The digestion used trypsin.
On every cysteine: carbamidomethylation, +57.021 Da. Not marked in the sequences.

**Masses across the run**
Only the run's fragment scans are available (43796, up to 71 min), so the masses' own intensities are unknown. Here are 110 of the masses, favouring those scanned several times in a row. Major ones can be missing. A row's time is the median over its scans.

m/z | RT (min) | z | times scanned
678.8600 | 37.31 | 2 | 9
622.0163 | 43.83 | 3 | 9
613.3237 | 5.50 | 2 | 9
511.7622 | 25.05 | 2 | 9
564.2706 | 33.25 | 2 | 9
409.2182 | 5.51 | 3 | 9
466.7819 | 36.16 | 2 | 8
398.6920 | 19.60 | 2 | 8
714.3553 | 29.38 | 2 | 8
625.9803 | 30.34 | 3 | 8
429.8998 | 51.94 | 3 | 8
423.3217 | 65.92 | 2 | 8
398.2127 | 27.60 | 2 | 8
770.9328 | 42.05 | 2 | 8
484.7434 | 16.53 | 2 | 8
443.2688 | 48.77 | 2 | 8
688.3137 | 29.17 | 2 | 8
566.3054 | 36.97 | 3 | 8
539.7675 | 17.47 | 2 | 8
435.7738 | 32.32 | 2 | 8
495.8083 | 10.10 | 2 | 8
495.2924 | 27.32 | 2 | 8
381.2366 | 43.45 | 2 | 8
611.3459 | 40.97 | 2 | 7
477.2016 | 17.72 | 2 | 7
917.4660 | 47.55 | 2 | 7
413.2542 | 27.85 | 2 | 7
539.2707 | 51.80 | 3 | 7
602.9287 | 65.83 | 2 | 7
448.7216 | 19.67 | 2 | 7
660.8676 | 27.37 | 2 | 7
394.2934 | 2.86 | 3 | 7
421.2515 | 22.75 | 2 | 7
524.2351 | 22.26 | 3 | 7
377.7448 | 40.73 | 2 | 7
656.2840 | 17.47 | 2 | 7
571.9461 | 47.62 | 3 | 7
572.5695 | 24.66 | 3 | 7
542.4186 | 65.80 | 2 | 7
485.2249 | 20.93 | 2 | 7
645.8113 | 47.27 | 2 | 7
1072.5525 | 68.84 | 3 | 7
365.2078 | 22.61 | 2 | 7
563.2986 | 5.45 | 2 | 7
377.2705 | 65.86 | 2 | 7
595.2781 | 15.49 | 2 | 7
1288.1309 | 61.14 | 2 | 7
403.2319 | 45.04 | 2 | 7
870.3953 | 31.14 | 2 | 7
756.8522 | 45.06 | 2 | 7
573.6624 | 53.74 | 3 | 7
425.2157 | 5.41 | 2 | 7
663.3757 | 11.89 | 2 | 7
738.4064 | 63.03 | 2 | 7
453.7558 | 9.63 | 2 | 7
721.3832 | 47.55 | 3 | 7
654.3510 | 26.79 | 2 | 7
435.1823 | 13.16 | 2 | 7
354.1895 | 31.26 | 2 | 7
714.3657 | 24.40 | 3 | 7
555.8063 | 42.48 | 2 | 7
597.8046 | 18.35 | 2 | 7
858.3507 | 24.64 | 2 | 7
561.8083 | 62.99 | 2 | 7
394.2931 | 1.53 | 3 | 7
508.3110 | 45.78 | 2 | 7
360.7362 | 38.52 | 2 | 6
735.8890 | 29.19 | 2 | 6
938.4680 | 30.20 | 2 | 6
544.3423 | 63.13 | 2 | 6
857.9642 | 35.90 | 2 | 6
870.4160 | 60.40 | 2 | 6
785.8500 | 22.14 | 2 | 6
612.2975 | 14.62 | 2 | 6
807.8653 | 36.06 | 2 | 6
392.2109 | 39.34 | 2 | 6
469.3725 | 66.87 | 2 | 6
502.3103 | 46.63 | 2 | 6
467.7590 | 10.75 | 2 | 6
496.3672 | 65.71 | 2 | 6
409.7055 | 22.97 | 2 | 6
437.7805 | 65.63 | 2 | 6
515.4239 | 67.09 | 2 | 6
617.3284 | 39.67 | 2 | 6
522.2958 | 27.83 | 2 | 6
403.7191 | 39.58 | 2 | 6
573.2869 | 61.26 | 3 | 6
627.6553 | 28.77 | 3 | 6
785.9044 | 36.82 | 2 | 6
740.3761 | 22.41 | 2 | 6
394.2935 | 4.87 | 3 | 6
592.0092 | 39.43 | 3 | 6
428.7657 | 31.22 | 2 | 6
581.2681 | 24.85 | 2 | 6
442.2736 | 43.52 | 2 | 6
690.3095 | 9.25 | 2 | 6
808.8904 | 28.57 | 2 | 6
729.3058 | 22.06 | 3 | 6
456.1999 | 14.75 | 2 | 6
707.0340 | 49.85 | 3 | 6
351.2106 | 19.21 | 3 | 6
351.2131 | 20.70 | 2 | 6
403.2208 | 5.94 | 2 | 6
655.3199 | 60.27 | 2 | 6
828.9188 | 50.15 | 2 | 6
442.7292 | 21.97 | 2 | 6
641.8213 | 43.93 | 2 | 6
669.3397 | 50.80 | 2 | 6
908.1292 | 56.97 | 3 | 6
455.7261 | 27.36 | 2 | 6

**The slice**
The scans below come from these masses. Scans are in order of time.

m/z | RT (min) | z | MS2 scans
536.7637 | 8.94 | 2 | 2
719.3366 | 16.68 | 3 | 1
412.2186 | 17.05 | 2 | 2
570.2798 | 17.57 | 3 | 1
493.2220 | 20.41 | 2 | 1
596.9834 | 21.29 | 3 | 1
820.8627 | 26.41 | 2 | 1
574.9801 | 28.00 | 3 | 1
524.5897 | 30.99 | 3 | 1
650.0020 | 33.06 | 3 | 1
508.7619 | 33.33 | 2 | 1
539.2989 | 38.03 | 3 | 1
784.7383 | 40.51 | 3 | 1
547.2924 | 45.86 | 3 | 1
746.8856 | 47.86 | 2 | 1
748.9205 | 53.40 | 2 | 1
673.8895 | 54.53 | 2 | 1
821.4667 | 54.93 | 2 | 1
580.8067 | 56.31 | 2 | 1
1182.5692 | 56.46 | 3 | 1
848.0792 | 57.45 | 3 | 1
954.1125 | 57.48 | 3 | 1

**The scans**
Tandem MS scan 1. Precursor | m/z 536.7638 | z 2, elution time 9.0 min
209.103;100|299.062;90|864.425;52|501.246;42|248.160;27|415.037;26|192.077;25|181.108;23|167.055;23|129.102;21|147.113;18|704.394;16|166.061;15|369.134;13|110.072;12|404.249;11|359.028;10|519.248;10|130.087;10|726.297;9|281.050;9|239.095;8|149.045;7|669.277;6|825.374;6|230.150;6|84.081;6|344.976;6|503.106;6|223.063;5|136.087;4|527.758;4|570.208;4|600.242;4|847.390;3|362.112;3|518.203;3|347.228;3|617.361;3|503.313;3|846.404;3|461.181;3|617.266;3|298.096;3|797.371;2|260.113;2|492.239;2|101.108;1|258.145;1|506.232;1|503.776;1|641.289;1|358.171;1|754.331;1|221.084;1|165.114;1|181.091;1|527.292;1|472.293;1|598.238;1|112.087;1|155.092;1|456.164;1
Peaks accounted for: y1 (147.113) | y2 (248.160) | y3 (347.228) | y4 (404.249) | y5 (503.313) | y6 (617.361) | y7 (704.394) | y8 (864.425) | y9^2 (501.246) | b2 (209.103) | b3 (369.134) | b4 (456.164) | b5 (570.208) | b6 (669.277) | b7 (726.297) | b8 (825.374) | y1-H2O (129.102) | y1-NH3 (130.087) | y2-H2O (230.150) | y8-NH3 (847.390) | y9-H2O^2 (492.239) | a2 (181.108) | a8 (797.371) | precursor-H2O^2 (527.758) | int(GVT) (258.145) | int(HC) (298.096) | int(SNVG) (358.171) | int(CSN) (362.112) | int(CSNV) (461.181) | immonium K-NH3 (84.081) | immonium K (101.108) | immonium H (110.072)
Shortlist:
  AHCSNVGVTK 0.99

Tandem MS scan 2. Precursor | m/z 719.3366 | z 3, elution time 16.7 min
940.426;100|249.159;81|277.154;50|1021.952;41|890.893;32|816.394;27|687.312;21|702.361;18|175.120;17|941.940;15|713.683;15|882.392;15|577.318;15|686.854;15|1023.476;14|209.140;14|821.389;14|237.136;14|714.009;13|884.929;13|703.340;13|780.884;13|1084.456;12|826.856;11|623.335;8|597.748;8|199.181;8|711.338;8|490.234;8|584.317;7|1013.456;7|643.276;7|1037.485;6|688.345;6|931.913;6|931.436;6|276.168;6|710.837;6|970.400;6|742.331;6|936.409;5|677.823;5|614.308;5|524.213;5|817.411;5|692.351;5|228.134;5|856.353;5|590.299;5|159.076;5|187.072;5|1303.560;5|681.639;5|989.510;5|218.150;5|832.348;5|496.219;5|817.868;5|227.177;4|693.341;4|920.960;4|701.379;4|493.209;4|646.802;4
Peaks accounted for: y2 (218.150) | y5 (577.318) | y6 (692.351) | y7 (821.389) | y8 (936.409) | y14^2 (826.856) | y15^2 (890.893) | y16^2 (940.426) | y17^2 (1021.952) | y17^3 (681.639) | b2 (277.154) | y14-H2O^2 (817.868) | y15-NH3^2 (882.392) | y16-H2O^2 (931.436) | y16-NH3^2 (931.913) | y17-NH3^2 (1013.456) | a2 (249.159) | int(VQ) (228.134)
Shortlist:
  IYVQERNDTTDEDCKAAK 0.99

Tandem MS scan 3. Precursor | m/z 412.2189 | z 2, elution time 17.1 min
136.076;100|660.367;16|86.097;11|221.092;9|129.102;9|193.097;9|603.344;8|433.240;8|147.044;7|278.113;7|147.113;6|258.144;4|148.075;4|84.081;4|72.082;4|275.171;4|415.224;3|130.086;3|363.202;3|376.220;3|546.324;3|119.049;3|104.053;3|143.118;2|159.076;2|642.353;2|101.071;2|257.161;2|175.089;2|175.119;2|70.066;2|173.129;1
Peaks accounted for: y1 (147.113) | y2 (275.171) | y3 (376.220) | y4 (433.240) | y5 (546.324) | y6 (603.344) | y7 (660.367) | b2 (221.092) | b3 (278.113) | y1-H2O (129.102) | y1-NH3 (130.086) | y2-H2O (257.161) | y2-NH3 (258.144) | y7-H2O (642.353) | a2 (193.097) | int(GT) (159.076) | immonium K-NH3 (84.081) | immonium L/I (86.097) | immonium Q (101.071) | immonium Y (136.076)
Shortlist:
  YGGLGTQK 0.99

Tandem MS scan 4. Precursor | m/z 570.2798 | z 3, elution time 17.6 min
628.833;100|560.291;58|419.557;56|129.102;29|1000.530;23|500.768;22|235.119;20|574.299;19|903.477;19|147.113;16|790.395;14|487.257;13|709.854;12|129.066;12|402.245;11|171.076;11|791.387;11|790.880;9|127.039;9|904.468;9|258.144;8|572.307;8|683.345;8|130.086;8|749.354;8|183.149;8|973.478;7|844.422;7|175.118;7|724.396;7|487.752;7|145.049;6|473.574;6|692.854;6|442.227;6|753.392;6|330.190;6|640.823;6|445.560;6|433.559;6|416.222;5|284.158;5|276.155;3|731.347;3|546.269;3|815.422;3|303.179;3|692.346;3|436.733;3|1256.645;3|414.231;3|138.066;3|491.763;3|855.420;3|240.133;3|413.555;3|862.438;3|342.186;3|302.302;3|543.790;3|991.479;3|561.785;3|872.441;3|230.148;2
Peaks accounted for: -
Shortlist: unassigned
Part of the spectrum fits: HPLTDQGIEK (2+), giving y1 (147.113) | b2 (235.119) | y2 (276.155) | b7 (749.354) | y7 (790.395) | b8 (862.438) | y8 (903.477) | b9 (991.479) | y9 (1000.530)

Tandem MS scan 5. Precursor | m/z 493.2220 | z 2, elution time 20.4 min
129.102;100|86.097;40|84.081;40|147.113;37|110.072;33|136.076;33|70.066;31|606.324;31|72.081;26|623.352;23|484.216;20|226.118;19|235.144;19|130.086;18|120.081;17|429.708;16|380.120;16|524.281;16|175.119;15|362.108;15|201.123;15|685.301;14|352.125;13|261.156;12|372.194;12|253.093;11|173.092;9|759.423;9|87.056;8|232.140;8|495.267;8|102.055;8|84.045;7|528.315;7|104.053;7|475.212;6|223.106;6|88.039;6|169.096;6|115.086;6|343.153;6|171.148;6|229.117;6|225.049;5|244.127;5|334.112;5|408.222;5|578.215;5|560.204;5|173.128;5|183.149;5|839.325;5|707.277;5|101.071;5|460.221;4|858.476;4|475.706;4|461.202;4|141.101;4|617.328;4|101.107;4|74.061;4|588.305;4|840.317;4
Peaks accounted for: -
Shortlist: no confident match

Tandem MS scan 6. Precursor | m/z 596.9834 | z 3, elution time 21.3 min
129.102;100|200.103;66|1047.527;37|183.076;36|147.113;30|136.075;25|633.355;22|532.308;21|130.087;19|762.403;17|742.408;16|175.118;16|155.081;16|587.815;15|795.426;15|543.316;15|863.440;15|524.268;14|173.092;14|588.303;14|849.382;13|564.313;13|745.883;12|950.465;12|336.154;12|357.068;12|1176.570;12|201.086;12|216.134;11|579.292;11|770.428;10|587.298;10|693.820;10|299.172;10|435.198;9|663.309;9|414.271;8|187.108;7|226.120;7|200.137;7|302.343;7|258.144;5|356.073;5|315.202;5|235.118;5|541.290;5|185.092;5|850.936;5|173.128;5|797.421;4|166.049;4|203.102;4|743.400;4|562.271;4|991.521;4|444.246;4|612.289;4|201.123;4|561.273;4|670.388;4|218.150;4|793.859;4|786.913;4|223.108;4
Peaks accounted for: y1 (147.113) | y5 (532.308) | y6 (633.355) | y7 (762.403) | y8 (863.440) | y9 (950.465) | y10 (1047.527) | y10^2 (524.268) | y11 (1176.570) | y14^2 (745.883) | y15^2 (795.426) | b2 (200.103) | b3 (299.172) | b7 (742.408) | y1-H2O (129.102) | y1-NH3 (130.087) | y2-NH3 (258.144) | y15-NH3^2 (786.913) | y16-NH3^2 (850.936) | b2-NH3 (183.076) | int(SL-CO) (173.128) | int(PS) (185.092) | int(VS) (187.108) | int(SL) (201.123) | int(SK) (216.134) | int(VSK) (315.202) | int(VSKV) (414.271) | int(SKVE) (444.246)
Shortlist:
  AQVSKVEPSTETGSLQK 0.99

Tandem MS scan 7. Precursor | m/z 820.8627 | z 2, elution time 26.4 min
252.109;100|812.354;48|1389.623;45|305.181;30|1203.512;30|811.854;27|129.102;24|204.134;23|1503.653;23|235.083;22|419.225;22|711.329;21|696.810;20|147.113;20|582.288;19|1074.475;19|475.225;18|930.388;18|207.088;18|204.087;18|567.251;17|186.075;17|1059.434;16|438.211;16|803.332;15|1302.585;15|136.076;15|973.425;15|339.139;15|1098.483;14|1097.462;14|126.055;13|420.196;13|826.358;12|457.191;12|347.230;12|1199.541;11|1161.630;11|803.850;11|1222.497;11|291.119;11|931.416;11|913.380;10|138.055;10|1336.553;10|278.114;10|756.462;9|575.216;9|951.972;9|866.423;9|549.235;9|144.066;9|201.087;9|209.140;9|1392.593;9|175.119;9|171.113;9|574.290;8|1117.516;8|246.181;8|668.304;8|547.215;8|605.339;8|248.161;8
Peaks accounted for: y1 (147.113) | y2 (204.134) | y3 (305.181) | y4 (419.225) | y5 (582.288) | y6 (711.329) | y7 (826.358) | y8 (973.425) | y9 (1074.475) | y10 (1203.512) | y11 (1302.585) | y12 (1389.623) | y13 (1503.653) | b2 (252.109) | b3 (339.139) | b4 (438.211) | b5 (567.251) | b6 (668.304) | b8 (930.388) | b9 (1059.434) | b10 (1222.497) | b11 (1336.553) | y1-H2O (129.102) | b2-NH3 (235.083) | b4-H2O (420.196) | b5-H2O (549.235) | b8-NH3^2 (457.191) | precursor-H2O^2 (811.854) | precursor-NH3^2 (812.354) | int(YN) (278.114) | immonium Y (136.076)
Shortlist:
  HNSVETFDEYNTGK 0.99

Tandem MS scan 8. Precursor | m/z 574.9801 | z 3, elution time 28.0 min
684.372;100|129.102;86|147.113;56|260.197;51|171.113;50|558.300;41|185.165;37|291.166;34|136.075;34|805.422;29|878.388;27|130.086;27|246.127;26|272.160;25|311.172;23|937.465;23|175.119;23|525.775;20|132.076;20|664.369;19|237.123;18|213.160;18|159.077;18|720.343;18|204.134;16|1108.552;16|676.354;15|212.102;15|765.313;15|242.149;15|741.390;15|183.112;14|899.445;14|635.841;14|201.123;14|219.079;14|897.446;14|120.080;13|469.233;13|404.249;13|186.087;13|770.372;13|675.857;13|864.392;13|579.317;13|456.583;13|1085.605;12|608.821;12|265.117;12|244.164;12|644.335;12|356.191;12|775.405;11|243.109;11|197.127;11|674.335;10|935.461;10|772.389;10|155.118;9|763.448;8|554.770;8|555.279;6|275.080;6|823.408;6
Peaks accounted for: y1 (147.113) | y2 (260.197) | y10 (1085.605) | y12^2 (635.841) | y13^2 (684.372) | y14^2 (741.390) | y16^2 (805.422) | b2 (171.113) | b3 (242.149) | b4 (356.191) | y1-H2O (129.102) | y1-NH3 (130.086) | y13-NH3^2 (675.857) | int(GAN) (243.109) | y13-NH3^2+i (676.354)
Shortlist:
  IGANPNANGGVIRNDLK 0.99

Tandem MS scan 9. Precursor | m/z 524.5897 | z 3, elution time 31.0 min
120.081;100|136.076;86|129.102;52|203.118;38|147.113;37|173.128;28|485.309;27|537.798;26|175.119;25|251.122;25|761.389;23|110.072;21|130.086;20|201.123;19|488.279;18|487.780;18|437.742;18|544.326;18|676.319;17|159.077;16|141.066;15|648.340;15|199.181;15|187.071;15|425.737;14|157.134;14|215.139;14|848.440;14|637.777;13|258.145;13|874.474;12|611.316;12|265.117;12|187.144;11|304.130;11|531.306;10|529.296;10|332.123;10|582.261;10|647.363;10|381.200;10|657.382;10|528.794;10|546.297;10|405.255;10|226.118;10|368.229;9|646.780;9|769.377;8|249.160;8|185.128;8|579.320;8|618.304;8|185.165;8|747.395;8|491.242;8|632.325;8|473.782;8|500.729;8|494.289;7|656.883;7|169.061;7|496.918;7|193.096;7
Peaks accounted for: y1 (147.113) | y5 (648.340) | y6 (747.395) | y7 (848.440) | y12^2 (618.304) | b2 (187.071) | y1-H2O (129.102) | y1-NH3 (130.086) | b2-H2O (169.061) | a2 (159.077) | immonium F (120.081)
Shortlist:
  ADFGAAGMTVTEDRK isolated at M+3 0.85

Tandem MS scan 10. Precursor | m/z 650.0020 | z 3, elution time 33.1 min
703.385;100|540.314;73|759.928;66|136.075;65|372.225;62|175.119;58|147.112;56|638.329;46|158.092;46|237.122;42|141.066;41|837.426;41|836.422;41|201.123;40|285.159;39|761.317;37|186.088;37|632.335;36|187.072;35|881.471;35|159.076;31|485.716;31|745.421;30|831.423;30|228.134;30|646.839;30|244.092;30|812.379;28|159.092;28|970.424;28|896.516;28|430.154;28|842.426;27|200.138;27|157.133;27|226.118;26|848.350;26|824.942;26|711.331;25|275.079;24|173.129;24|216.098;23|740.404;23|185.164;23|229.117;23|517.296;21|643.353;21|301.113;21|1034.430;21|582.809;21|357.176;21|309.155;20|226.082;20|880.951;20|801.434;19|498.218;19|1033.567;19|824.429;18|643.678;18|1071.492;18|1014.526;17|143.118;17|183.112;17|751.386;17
Peaks accounted for: y1 (147.112) | y4 (372.225) | y6 (540.314) | y9 (896.516) | y10 (1033.567) | y10^2 (517.296) | y11^2 (582.809) | y12^2 (646.839) | y13^2 (703.385) | y14^2 (759.928) | y16^2 (881.471) | b2 (187.072) | b3 (301.113) | b4 (430.154) | b15^2 (837.426) | y2-H2O (200.138) | y2-NH3 (201.123) | y12-NH3^2 (638.329) | a2 (159.076) | int(APG) (226.118) | int(NEI) (357.176)
Shortlist:
  ADNEILQMHDLKPAPGAK 0.99

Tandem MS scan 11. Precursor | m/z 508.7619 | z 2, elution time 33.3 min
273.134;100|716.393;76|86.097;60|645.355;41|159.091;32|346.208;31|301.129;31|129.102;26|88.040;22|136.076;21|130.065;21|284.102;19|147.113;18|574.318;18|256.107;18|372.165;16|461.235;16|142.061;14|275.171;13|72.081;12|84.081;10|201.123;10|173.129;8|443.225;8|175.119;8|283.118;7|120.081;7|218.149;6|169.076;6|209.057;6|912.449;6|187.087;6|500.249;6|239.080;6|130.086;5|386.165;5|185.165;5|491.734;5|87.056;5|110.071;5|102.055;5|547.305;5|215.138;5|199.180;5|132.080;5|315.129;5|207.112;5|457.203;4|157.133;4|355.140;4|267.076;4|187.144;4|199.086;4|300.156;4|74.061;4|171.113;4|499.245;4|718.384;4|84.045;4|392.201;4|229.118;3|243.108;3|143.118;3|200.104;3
Peaks accounted for: y1 (147.113) | y2 (218.149) | y3 (275.171) | y4 (346.208) | y5 (461.235) | y6 (574.318) | y7 (645.355) | y8 (716.393) | b2 (301.129) | b3 (372.165) | y1-H2O (129.102) | y1-NH3 (130.086) | y2-NH3 (201.123) | y5-H2O (443.225) | b2-H2O (283.118) | b2-NH3 (284.102) | b3-NH3 (355.140) | a1 (87.056) | a2 (273.134) | precursor-NH3^2 (500.249) | int(AGA) (200.104) | int(ID) (229.118) | int(AID) (300.156) | int(DAGA) (315.129) | immonium K-NH3 (84.081) | immonium L/I (86.097) | immonium D (88.040) | immonium W (159.091)
Shortlist:
  NWAAIDAGAK 0.99

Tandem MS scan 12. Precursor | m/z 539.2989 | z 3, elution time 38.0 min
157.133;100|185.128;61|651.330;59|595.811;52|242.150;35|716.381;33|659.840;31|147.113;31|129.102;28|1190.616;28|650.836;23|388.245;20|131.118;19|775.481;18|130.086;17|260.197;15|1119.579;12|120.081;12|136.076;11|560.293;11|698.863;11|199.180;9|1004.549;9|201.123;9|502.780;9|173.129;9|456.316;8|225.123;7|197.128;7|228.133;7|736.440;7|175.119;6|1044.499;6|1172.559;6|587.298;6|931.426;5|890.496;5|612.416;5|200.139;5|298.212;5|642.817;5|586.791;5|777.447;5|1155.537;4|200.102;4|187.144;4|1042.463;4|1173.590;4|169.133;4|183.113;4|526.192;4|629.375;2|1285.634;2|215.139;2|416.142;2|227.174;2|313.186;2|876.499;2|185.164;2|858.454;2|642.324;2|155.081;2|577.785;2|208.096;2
Peaks accounted for: y1 (147.113) | y2 (260.197) | y4 (456.316) | y5 (612.416) | y6 (775.481) | y6^2 (388.245) | y8 (1004.549) | y8^2 (502.780) | y9 (1119.579) | y9^2 (560.293) | y10 (1190.616) | y10^2 (595.811) | y11^2 (659.840) | y12^2 (716.381) | b2 (185.128) | b3 (298.212) | y1-H2O (129.102) | y1-NH3 (130.086) | y10-NH3 (1173.590) | y10-NH3^2 (587.298) | y11-H2O^2 (650.836) | y11-NH3^2 (651.330) | a2 (157.133) | int(PV-CO) (169.133) | int(PV) (197.128) | int(LL-CO) (199.180) | int(QA) (200.102) | int(LL) (227.174) | int(LQ) (242.150) | int(LQA) (313.186) | int(ADND) (416.142) | immonium Y (136.076)
Shortlist:
  ALLQADNDYRPVLK 0.99

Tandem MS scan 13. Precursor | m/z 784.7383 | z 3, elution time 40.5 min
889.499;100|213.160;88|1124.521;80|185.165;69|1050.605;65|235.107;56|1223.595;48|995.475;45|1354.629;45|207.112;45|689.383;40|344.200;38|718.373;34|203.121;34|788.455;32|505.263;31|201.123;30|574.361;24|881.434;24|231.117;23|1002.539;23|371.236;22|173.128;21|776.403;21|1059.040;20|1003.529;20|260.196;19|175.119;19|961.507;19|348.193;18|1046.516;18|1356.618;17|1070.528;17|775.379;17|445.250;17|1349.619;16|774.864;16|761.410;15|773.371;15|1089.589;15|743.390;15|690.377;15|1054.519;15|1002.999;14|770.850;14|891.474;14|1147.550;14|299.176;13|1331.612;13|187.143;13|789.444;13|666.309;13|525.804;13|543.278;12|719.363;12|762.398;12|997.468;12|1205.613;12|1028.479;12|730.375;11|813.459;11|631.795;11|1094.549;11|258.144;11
Peaks accounted for: y2 (260.196) | y5 (574.361) | y6 (689.383) | y7 (788.455) | y8 (889.499) | y8^2 (445.250) | y20^2 (1059.040) | y21^2 (1094.549) | b2 (235.107) | b3 (348.193) | b7 (761.410) | b9 (961.507) | b11 (1147.550) | b12^2 (631.795) | b13 (1349.619) | b20^2 (1046.516) | y3-H2O (371.236) | b13-H2O (1331.612) | b13-H2O^2 (666.309) | b15-H2O^2 (773.371) | a2 (207.112)
Shortlist:
  YALADKVEAGEDSITVDGKEIK isolated at M+1 0.99

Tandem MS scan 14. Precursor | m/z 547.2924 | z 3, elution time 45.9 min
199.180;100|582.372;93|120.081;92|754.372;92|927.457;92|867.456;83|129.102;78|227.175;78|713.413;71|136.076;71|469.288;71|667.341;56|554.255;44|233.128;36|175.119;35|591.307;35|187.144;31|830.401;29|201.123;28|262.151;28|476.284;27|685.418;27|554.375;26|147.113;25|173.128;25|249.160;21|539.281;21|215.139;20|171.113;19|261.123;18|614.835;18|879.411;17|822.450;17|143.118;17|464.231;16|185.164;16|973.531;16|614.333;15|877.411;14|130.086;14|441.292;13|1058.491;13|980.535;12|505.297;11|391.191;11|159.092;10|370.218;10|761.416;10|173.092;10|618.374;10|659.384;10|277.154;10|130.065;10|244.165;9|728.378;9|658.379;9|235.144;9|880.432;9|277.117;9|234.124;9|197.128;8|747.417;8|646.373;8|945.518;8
Peaks accounted for: y1 (175.119) | y2 (262.151) | y3 (391.191) | y4 (554.255) | y5 (667.341) | y6 (830.401) | y7 (927.457) | y7^2 (464.231) | y8 (1058.491) | b3 (370.218) | b4 (469.288) | b4^2 (235.144) | b5 (582.372) | b6 (713.413) | b8 (973.531) | b2-NH3^2 (120.081) | a4 (441.292) | a5 (554.375) | a6 (685.418) | int(PY-CO) (233.128) | int(YL-CO) (249.160) | int(PY) (261.123) | int(YL) (277.154) | immonium Y (136.076)
Shortlist:
  RVNVIMPYLYESR 0.99

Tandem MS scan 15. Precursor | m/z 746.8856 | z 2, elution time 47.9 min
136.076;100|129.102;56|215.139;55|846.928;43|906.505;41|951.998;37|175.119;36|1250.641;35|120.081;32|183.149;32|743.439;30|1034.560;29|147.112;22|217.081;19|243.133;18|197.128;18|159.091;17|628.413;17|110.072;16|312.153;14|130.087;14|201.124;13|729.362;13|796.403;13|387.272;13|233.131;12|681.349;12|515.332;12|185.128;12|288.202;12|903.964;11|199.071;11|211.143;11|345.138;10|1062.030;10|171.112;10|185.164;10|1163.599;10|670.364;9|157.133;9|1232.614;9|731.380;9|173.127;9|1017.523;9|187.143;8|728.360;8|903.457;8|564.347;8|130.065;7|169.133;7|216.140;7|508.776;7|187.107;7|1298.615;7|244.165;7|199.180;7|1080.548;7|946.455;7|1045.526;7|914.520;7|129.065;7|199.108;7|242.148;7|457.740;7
Peaks accounted for: y1 (175.119) | y2 (288.202) | y3 (387.272) | y4 (515.332) | y5 (628.413) | y6 (743.439) | y7 (906.505) | y8 (1034.560) | y9 (1163.599) | y10 (1250.641) | b2 (243.133) | y8-NH3 (1017.523) | y8-H2O^2 (508.776) | y10-H2O (1232.614) | b3-H2O (312.153) | a2 (215.139) | int(IS-CO) (173.127) | int(SE-H2O) (199.071) | int(IS) (201.124) | int(SE) (217.081) | int(LQ) (242.148) | int(SEQ) (345.138) | immonium Y (136.076) | a2+i (216.140)
Shortlist:
  EISEQYDLQVLR 0.99

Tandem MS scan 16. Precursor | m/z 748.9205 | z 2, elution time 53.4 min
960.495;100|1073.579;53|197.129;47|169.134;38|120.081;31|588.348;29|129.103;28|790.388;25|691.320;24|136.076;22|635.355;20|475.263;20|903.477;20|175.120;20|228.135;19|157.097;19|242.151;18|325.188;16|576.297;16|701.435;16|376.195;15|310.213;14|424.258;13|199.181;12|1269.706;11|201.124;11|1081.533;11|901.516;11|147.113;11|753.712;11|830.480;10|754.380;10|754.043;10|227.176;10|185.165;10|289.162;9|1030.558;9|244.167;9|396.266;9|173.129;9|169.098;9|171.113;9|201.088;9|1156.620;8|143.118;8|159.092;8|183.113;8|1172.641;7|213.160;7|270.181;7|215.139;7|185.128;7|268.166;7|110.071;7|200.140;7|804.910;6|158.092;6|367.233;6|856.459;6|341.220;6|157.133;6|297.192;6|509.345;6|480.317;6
Peaks accounted for: y1 (175.120) | y5 (576.297) | y6 (691.320) | y7 (790.388) | y8 (903.477) | y9 (960.495) | y10 (1073.579) | y11 (1172.641) | y12 (1269.706) | y12^2 (635.355) | b2 (157.097) | b3 (228.135) | b4 (325.188) | b5 (424.258) | y1-NH3 (158.092) | a2 (129.103) | a3 (200.140) | a4 (297.192) | int(IG-CO) (143.118) | int(AP) (169.098) | int(PV-CO) (169.134) | int(IG) (171.113) | int(VI-CO) (185.165) | int(PV) (197.129) | int(VI) (213.160) | int(AGL) (242.151) | int(APV) (268.166) | int(VIG) (270.181) | int(PVI) (310.213) | int(PVIG) (367.233) | int(PVIGL) (480.317)
Shortlist:
  VGAPVIGLVDCAGLR 0.90

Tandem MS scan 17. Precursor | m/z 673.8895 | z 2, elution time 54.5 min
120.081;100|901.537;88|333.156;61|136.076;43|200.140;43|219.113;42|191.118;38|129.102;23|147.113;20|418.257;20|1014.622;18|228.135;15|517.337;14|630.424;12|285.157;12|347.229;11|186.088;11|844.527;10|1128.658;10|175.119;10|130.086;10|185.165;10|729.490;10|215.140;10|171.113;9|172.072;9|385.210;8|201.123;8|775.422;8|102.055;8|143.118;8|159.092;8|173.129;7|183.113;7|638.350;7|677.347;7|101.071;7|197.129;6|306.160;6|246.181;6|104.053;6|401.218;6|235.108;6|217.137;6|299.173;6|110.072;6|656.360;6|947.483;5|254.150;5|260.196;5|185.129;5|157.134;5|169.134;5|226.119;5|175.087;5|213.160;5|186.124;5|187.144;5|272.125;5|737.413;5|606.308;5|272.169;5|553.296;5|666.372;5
Peaks accounted for: y1 (147.113) | y2 (246.181) | y3 (347.229) | y5 (517.337) | y6 (630.424) | y7 (729.490) | y9 (901.537) | y10 (1014.622) | y11 (1128.658) | b2 (219.113) | b3 (333.156) | y1-H2O (129.102) | y1-NH3 (130.086) | a2 (191.118) | int(IG-CO) (143.118) | int(IG) (171.113) | int(TV-CO) (173.129) | int(TV-H2O) (183.113) | int(VI-CO) (185.165) | int(AN) (186.088) | int(NI-CO) (200.140) | int(TV) (201.123) | int(VI) (213.160) | int(NI) (228.135) | int(GDV) (272.125) | int(NIG) (285.157) | int(ANI) (299.173) | int(IGDV) (385.210) | immonium F (120.081)
Shortlist:
  FANIGDVIVATVK 0.99

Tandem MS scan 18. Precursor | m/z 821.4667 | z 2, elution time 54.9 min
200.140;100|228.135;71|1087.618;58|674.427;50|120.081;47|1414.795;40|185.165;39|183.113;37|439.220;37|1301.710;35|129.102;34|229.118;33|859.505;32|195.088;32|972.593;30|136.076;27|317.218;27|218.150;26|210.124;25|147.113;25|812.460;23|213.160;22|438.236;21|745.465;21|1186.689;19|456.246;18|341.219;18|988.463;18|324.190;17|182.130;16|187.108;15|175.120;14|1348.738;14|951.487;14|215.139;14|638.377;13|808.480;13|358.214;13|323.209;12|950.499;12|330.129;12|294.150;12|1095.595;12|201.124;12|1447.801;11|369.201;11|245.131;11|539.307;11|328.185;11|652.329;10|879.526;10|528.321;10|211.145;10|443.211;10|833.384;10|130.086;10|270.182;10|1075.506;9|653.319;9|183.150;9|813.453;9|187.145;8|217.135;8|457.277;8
Peaks accounted for: -
Shortlist: no confident match

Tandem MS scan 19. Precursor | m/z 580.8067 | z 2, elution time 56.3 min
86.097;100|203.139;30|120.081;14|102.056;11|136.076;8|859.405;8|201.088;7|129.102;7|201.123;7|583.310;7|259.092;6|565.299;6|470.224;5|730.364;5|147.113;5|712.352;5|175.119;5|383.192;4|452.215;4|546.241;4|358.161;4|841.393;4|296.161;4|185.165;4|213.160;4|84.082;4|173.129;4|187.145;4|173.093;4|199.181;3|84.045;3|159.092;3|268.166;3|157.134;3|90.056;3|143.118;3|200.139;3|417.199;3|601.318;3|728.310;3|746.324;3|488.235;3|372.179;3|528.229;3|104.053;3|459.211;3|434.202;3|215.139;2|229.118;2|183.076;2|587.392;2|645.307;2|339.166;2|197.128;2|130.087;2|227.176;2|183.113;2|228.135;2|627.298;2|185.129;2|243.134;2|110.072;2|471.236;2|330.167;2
Peaks accounted for: y1 (90.056) | y2 (203.139) | b2 (201.088) | b5 (488.235) | b6 (601.318) | b7 (730.364) | b8 (859.405) | y2-H2O (185.129) | b2-H2O (183.076) | b3-H2O (296.161) | b4-H2O (383.192) | b5-H2O (470.224) | b6-H2O (583.310) | b7-H2O (712.352) | b8-H2O (841.393) | a1 (102.056) | a2 (173.093) | int(IS-CO) (173.129) | int(IS-H2O) (183.113) | int(VL-CO) (185.165) | int(IS) (201.123) | int(VL) (213.160) | int(IE-CO) (215.139) | int(EV) (229.118) | int(IE) (243.134) | int(EE) (259.092) | int(SIE) (330.167) | int(EEV) (358.161) | int(IEE) (372.179) | int(SSIE) (417.199) | int(SIEE) (459.211) | immonium E-H2O (84.045) | immonium L/I (86.097)
Shortlist:
  EAISSIEEVLA 0.99

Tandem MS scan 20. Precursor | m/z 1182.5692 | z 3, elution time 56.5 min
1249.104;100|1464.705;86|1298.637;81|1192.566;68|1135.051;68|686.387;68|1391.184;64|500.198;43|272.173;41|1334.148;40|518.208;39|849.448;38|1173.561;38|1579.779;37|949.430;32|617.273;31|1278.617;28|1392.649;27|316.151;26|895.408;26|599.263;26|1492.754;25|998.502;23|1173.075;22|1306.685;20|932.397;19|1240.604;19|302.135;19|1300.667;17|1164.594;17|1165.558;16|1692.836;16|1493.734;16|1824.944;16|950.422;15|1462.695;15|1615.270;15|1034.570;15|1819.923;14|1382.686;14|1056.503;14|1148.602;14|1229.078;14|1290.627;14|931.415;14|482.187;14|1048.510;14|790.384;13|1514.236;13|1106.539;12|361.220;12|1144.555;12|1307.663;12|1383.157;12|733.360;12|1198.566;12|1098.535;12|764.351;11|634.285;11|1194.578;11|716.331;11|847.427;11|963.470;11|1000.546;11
Peaks accounted for: y3 (361.220) | y6 (686.387) | y7 (849.448) | y9 (1034.570) | y10 (1148.602) | y12 (1306.685) | y14 (1492.754) | y15 (1579.779) | y15^2 (790.384) | y16 (1692.836) | y19^2 (998.502) | y21^2 (1106.539) | y22^2 (1135.051) | y23^2 (1192.566) | y24^2 (1249.104) | y25^2 (1298.637) | y26^2 (1334.148) | y27^2 (1391.184) | y28^2 (1464.705) | y29^2 (1514.236) | y31^2 (1615.270) | b3 (316.151) | b5 (518.208) | b6 (617.273) | b7 (764.351) | b9 (949.430) | b10 (1048.510) | y24-NH3^2 (1240.604) | b5-H2O (500.198) | b6-H2O (599.263) | b9-H2O (931.415) | b9-NH3 (932.397) | b11-NH3 (1144.555) | int(VSD) (302.135)
Shortlist:
  SEVSDVFNAVIDGTDATMLSGESANGKYPVESVR isolated at M+1 0.99

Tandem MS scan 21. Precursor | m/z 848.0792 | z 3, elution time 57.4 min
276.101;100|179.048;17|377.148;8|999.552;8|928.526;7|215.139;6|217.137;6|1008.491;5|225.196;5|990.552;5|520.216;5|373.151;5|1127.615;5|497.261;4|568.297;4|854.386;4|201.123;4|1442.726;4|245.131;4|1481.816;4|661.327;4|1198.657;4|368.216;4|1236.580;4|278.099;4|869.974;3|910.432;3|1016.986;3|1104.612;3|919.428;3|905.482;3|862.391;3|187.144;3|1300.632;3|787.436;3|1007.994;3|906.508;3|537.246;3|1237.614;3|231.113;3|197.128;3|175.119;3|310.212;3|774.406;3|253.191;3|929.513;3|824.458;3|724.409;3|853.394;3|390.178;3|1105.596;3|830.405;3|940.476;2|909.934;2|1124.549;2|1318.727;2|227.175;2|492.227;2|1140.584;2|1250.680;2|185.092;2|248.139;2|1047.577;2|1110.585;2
Peaks accounted for: y1 (179.048) | y2 (276.101) | y3 (377.148) | b3 (390.178) | b4 (537.246) | b14^2 (862.391) | b3-NH3 (373.151) | b4-NH3 (520.216) | b14-H2O^2 (853.394) | b15-H2O^2 (909.934) | b17-H2O^2 (1016.986) | b19-NH3^2 (1124.549) | a2 (248.139) | int(SP) (185.092) | int(LT-CO) (187.144) | int(LT-H2O) (197.128) | int(TV) (201.123) | int(LT) (215.139) | int(LL) (227.175) | b15-H2O^2+i (910.432)
Shortlist:
  QFNFCSPETVREEVLLTLTPC isolated at M+2 0.90

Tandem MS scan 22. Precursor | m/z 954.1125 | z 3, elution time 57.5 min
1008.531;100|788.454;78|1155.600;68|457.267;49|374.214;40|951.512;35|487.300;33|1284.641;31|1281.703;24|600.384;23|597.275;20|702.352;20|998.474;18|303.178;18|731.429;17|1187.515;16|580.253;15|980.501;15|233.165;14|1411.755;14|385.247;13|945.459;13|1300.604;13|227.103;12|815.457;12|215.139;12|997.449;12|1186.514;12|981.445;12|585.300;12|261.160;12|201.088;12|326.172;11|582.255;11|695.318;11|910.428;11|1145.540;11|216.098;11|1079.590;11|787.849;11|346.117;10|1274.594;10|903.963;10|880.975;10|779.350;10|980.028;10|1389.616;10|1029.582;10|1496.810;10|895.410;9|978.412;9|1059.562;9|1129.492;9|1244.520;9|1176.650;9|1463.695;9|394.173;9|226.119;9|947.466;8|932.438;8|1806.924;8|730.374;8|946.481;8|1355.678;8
Peaks accounted for: y2 (303.178) | y3 (374.214) | y4 (487.300) | y5 (600.384) | y6 (731.429) | y7 (788.454) | y8 (951.512) | y9 (1008.531) | y10 (1155.600) | y11 (1284.641) | y12 (1355.678) | b6 (597.275) | b10 (998.474) | b11 (1145.540) | b12 (1274.594) | b13 (1389.616) | b5-NH3 (394.173) | b6-NH3 (580.253) | b10-NH3 (981.445) | int(AE) (201.088) | int(GPA) (226.119) | int(LF-CO) (233.165) | int(LF) (261.160)
Shortlist:
  GQGPAWSNSLFEDNAEFGYGMLLAQR isolated at M+2 0.98

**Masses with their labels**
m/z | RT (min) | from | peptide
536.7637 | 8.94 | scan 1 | AHCSNVGVTK
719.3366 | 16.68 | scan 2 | IYVQERNDTTDEDCKAAK
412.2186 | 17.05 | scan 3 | YGGLGTQK
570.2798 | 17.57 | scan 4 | not assigned
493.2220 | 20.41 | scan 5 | not assigned
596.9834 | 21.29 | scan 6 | AQVSKVEPSTETGSLQK
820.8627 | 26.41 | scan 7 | HNSVETFDEYNTGK
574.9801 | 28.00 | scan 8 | IGANPNANGGVIRNDLK
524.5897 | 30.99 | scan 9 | ADFGAAGMTVTEDRK isolated at M+3
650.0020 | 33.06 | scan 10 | ADNEILQMHDLKPAPGAK
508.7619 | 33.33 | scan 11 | NWAAIDAGAK
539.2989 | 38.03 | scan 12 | ALLQADNDYRPVLK
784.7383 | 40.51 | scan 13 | YALADKVEAGEDSITVDGKEIK isolated at M+1
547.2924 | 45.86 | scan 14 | RVNVIMPYLYESR
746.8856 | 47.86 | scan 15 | EISEQYDLQVLR
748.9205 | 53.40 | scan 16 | VGAPVIGLVDCAGLR
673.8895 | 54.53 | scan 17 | FANIGDVIVATVK
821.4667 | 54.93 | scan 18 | not assigned
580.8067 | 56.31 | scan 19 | EAISSIEEVLA
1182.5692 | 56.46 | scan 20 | SEVSDVFNAVIDGTDATMLSGESANGKYPVESVR isolated at M+1
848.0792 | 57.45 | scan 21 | QFNFCSPETVREEVLLTLTPC isolated at M+2
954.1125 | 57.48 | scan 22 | GQGPAWSNSLFEDNAEFGYGMLLAQR isolated at M+2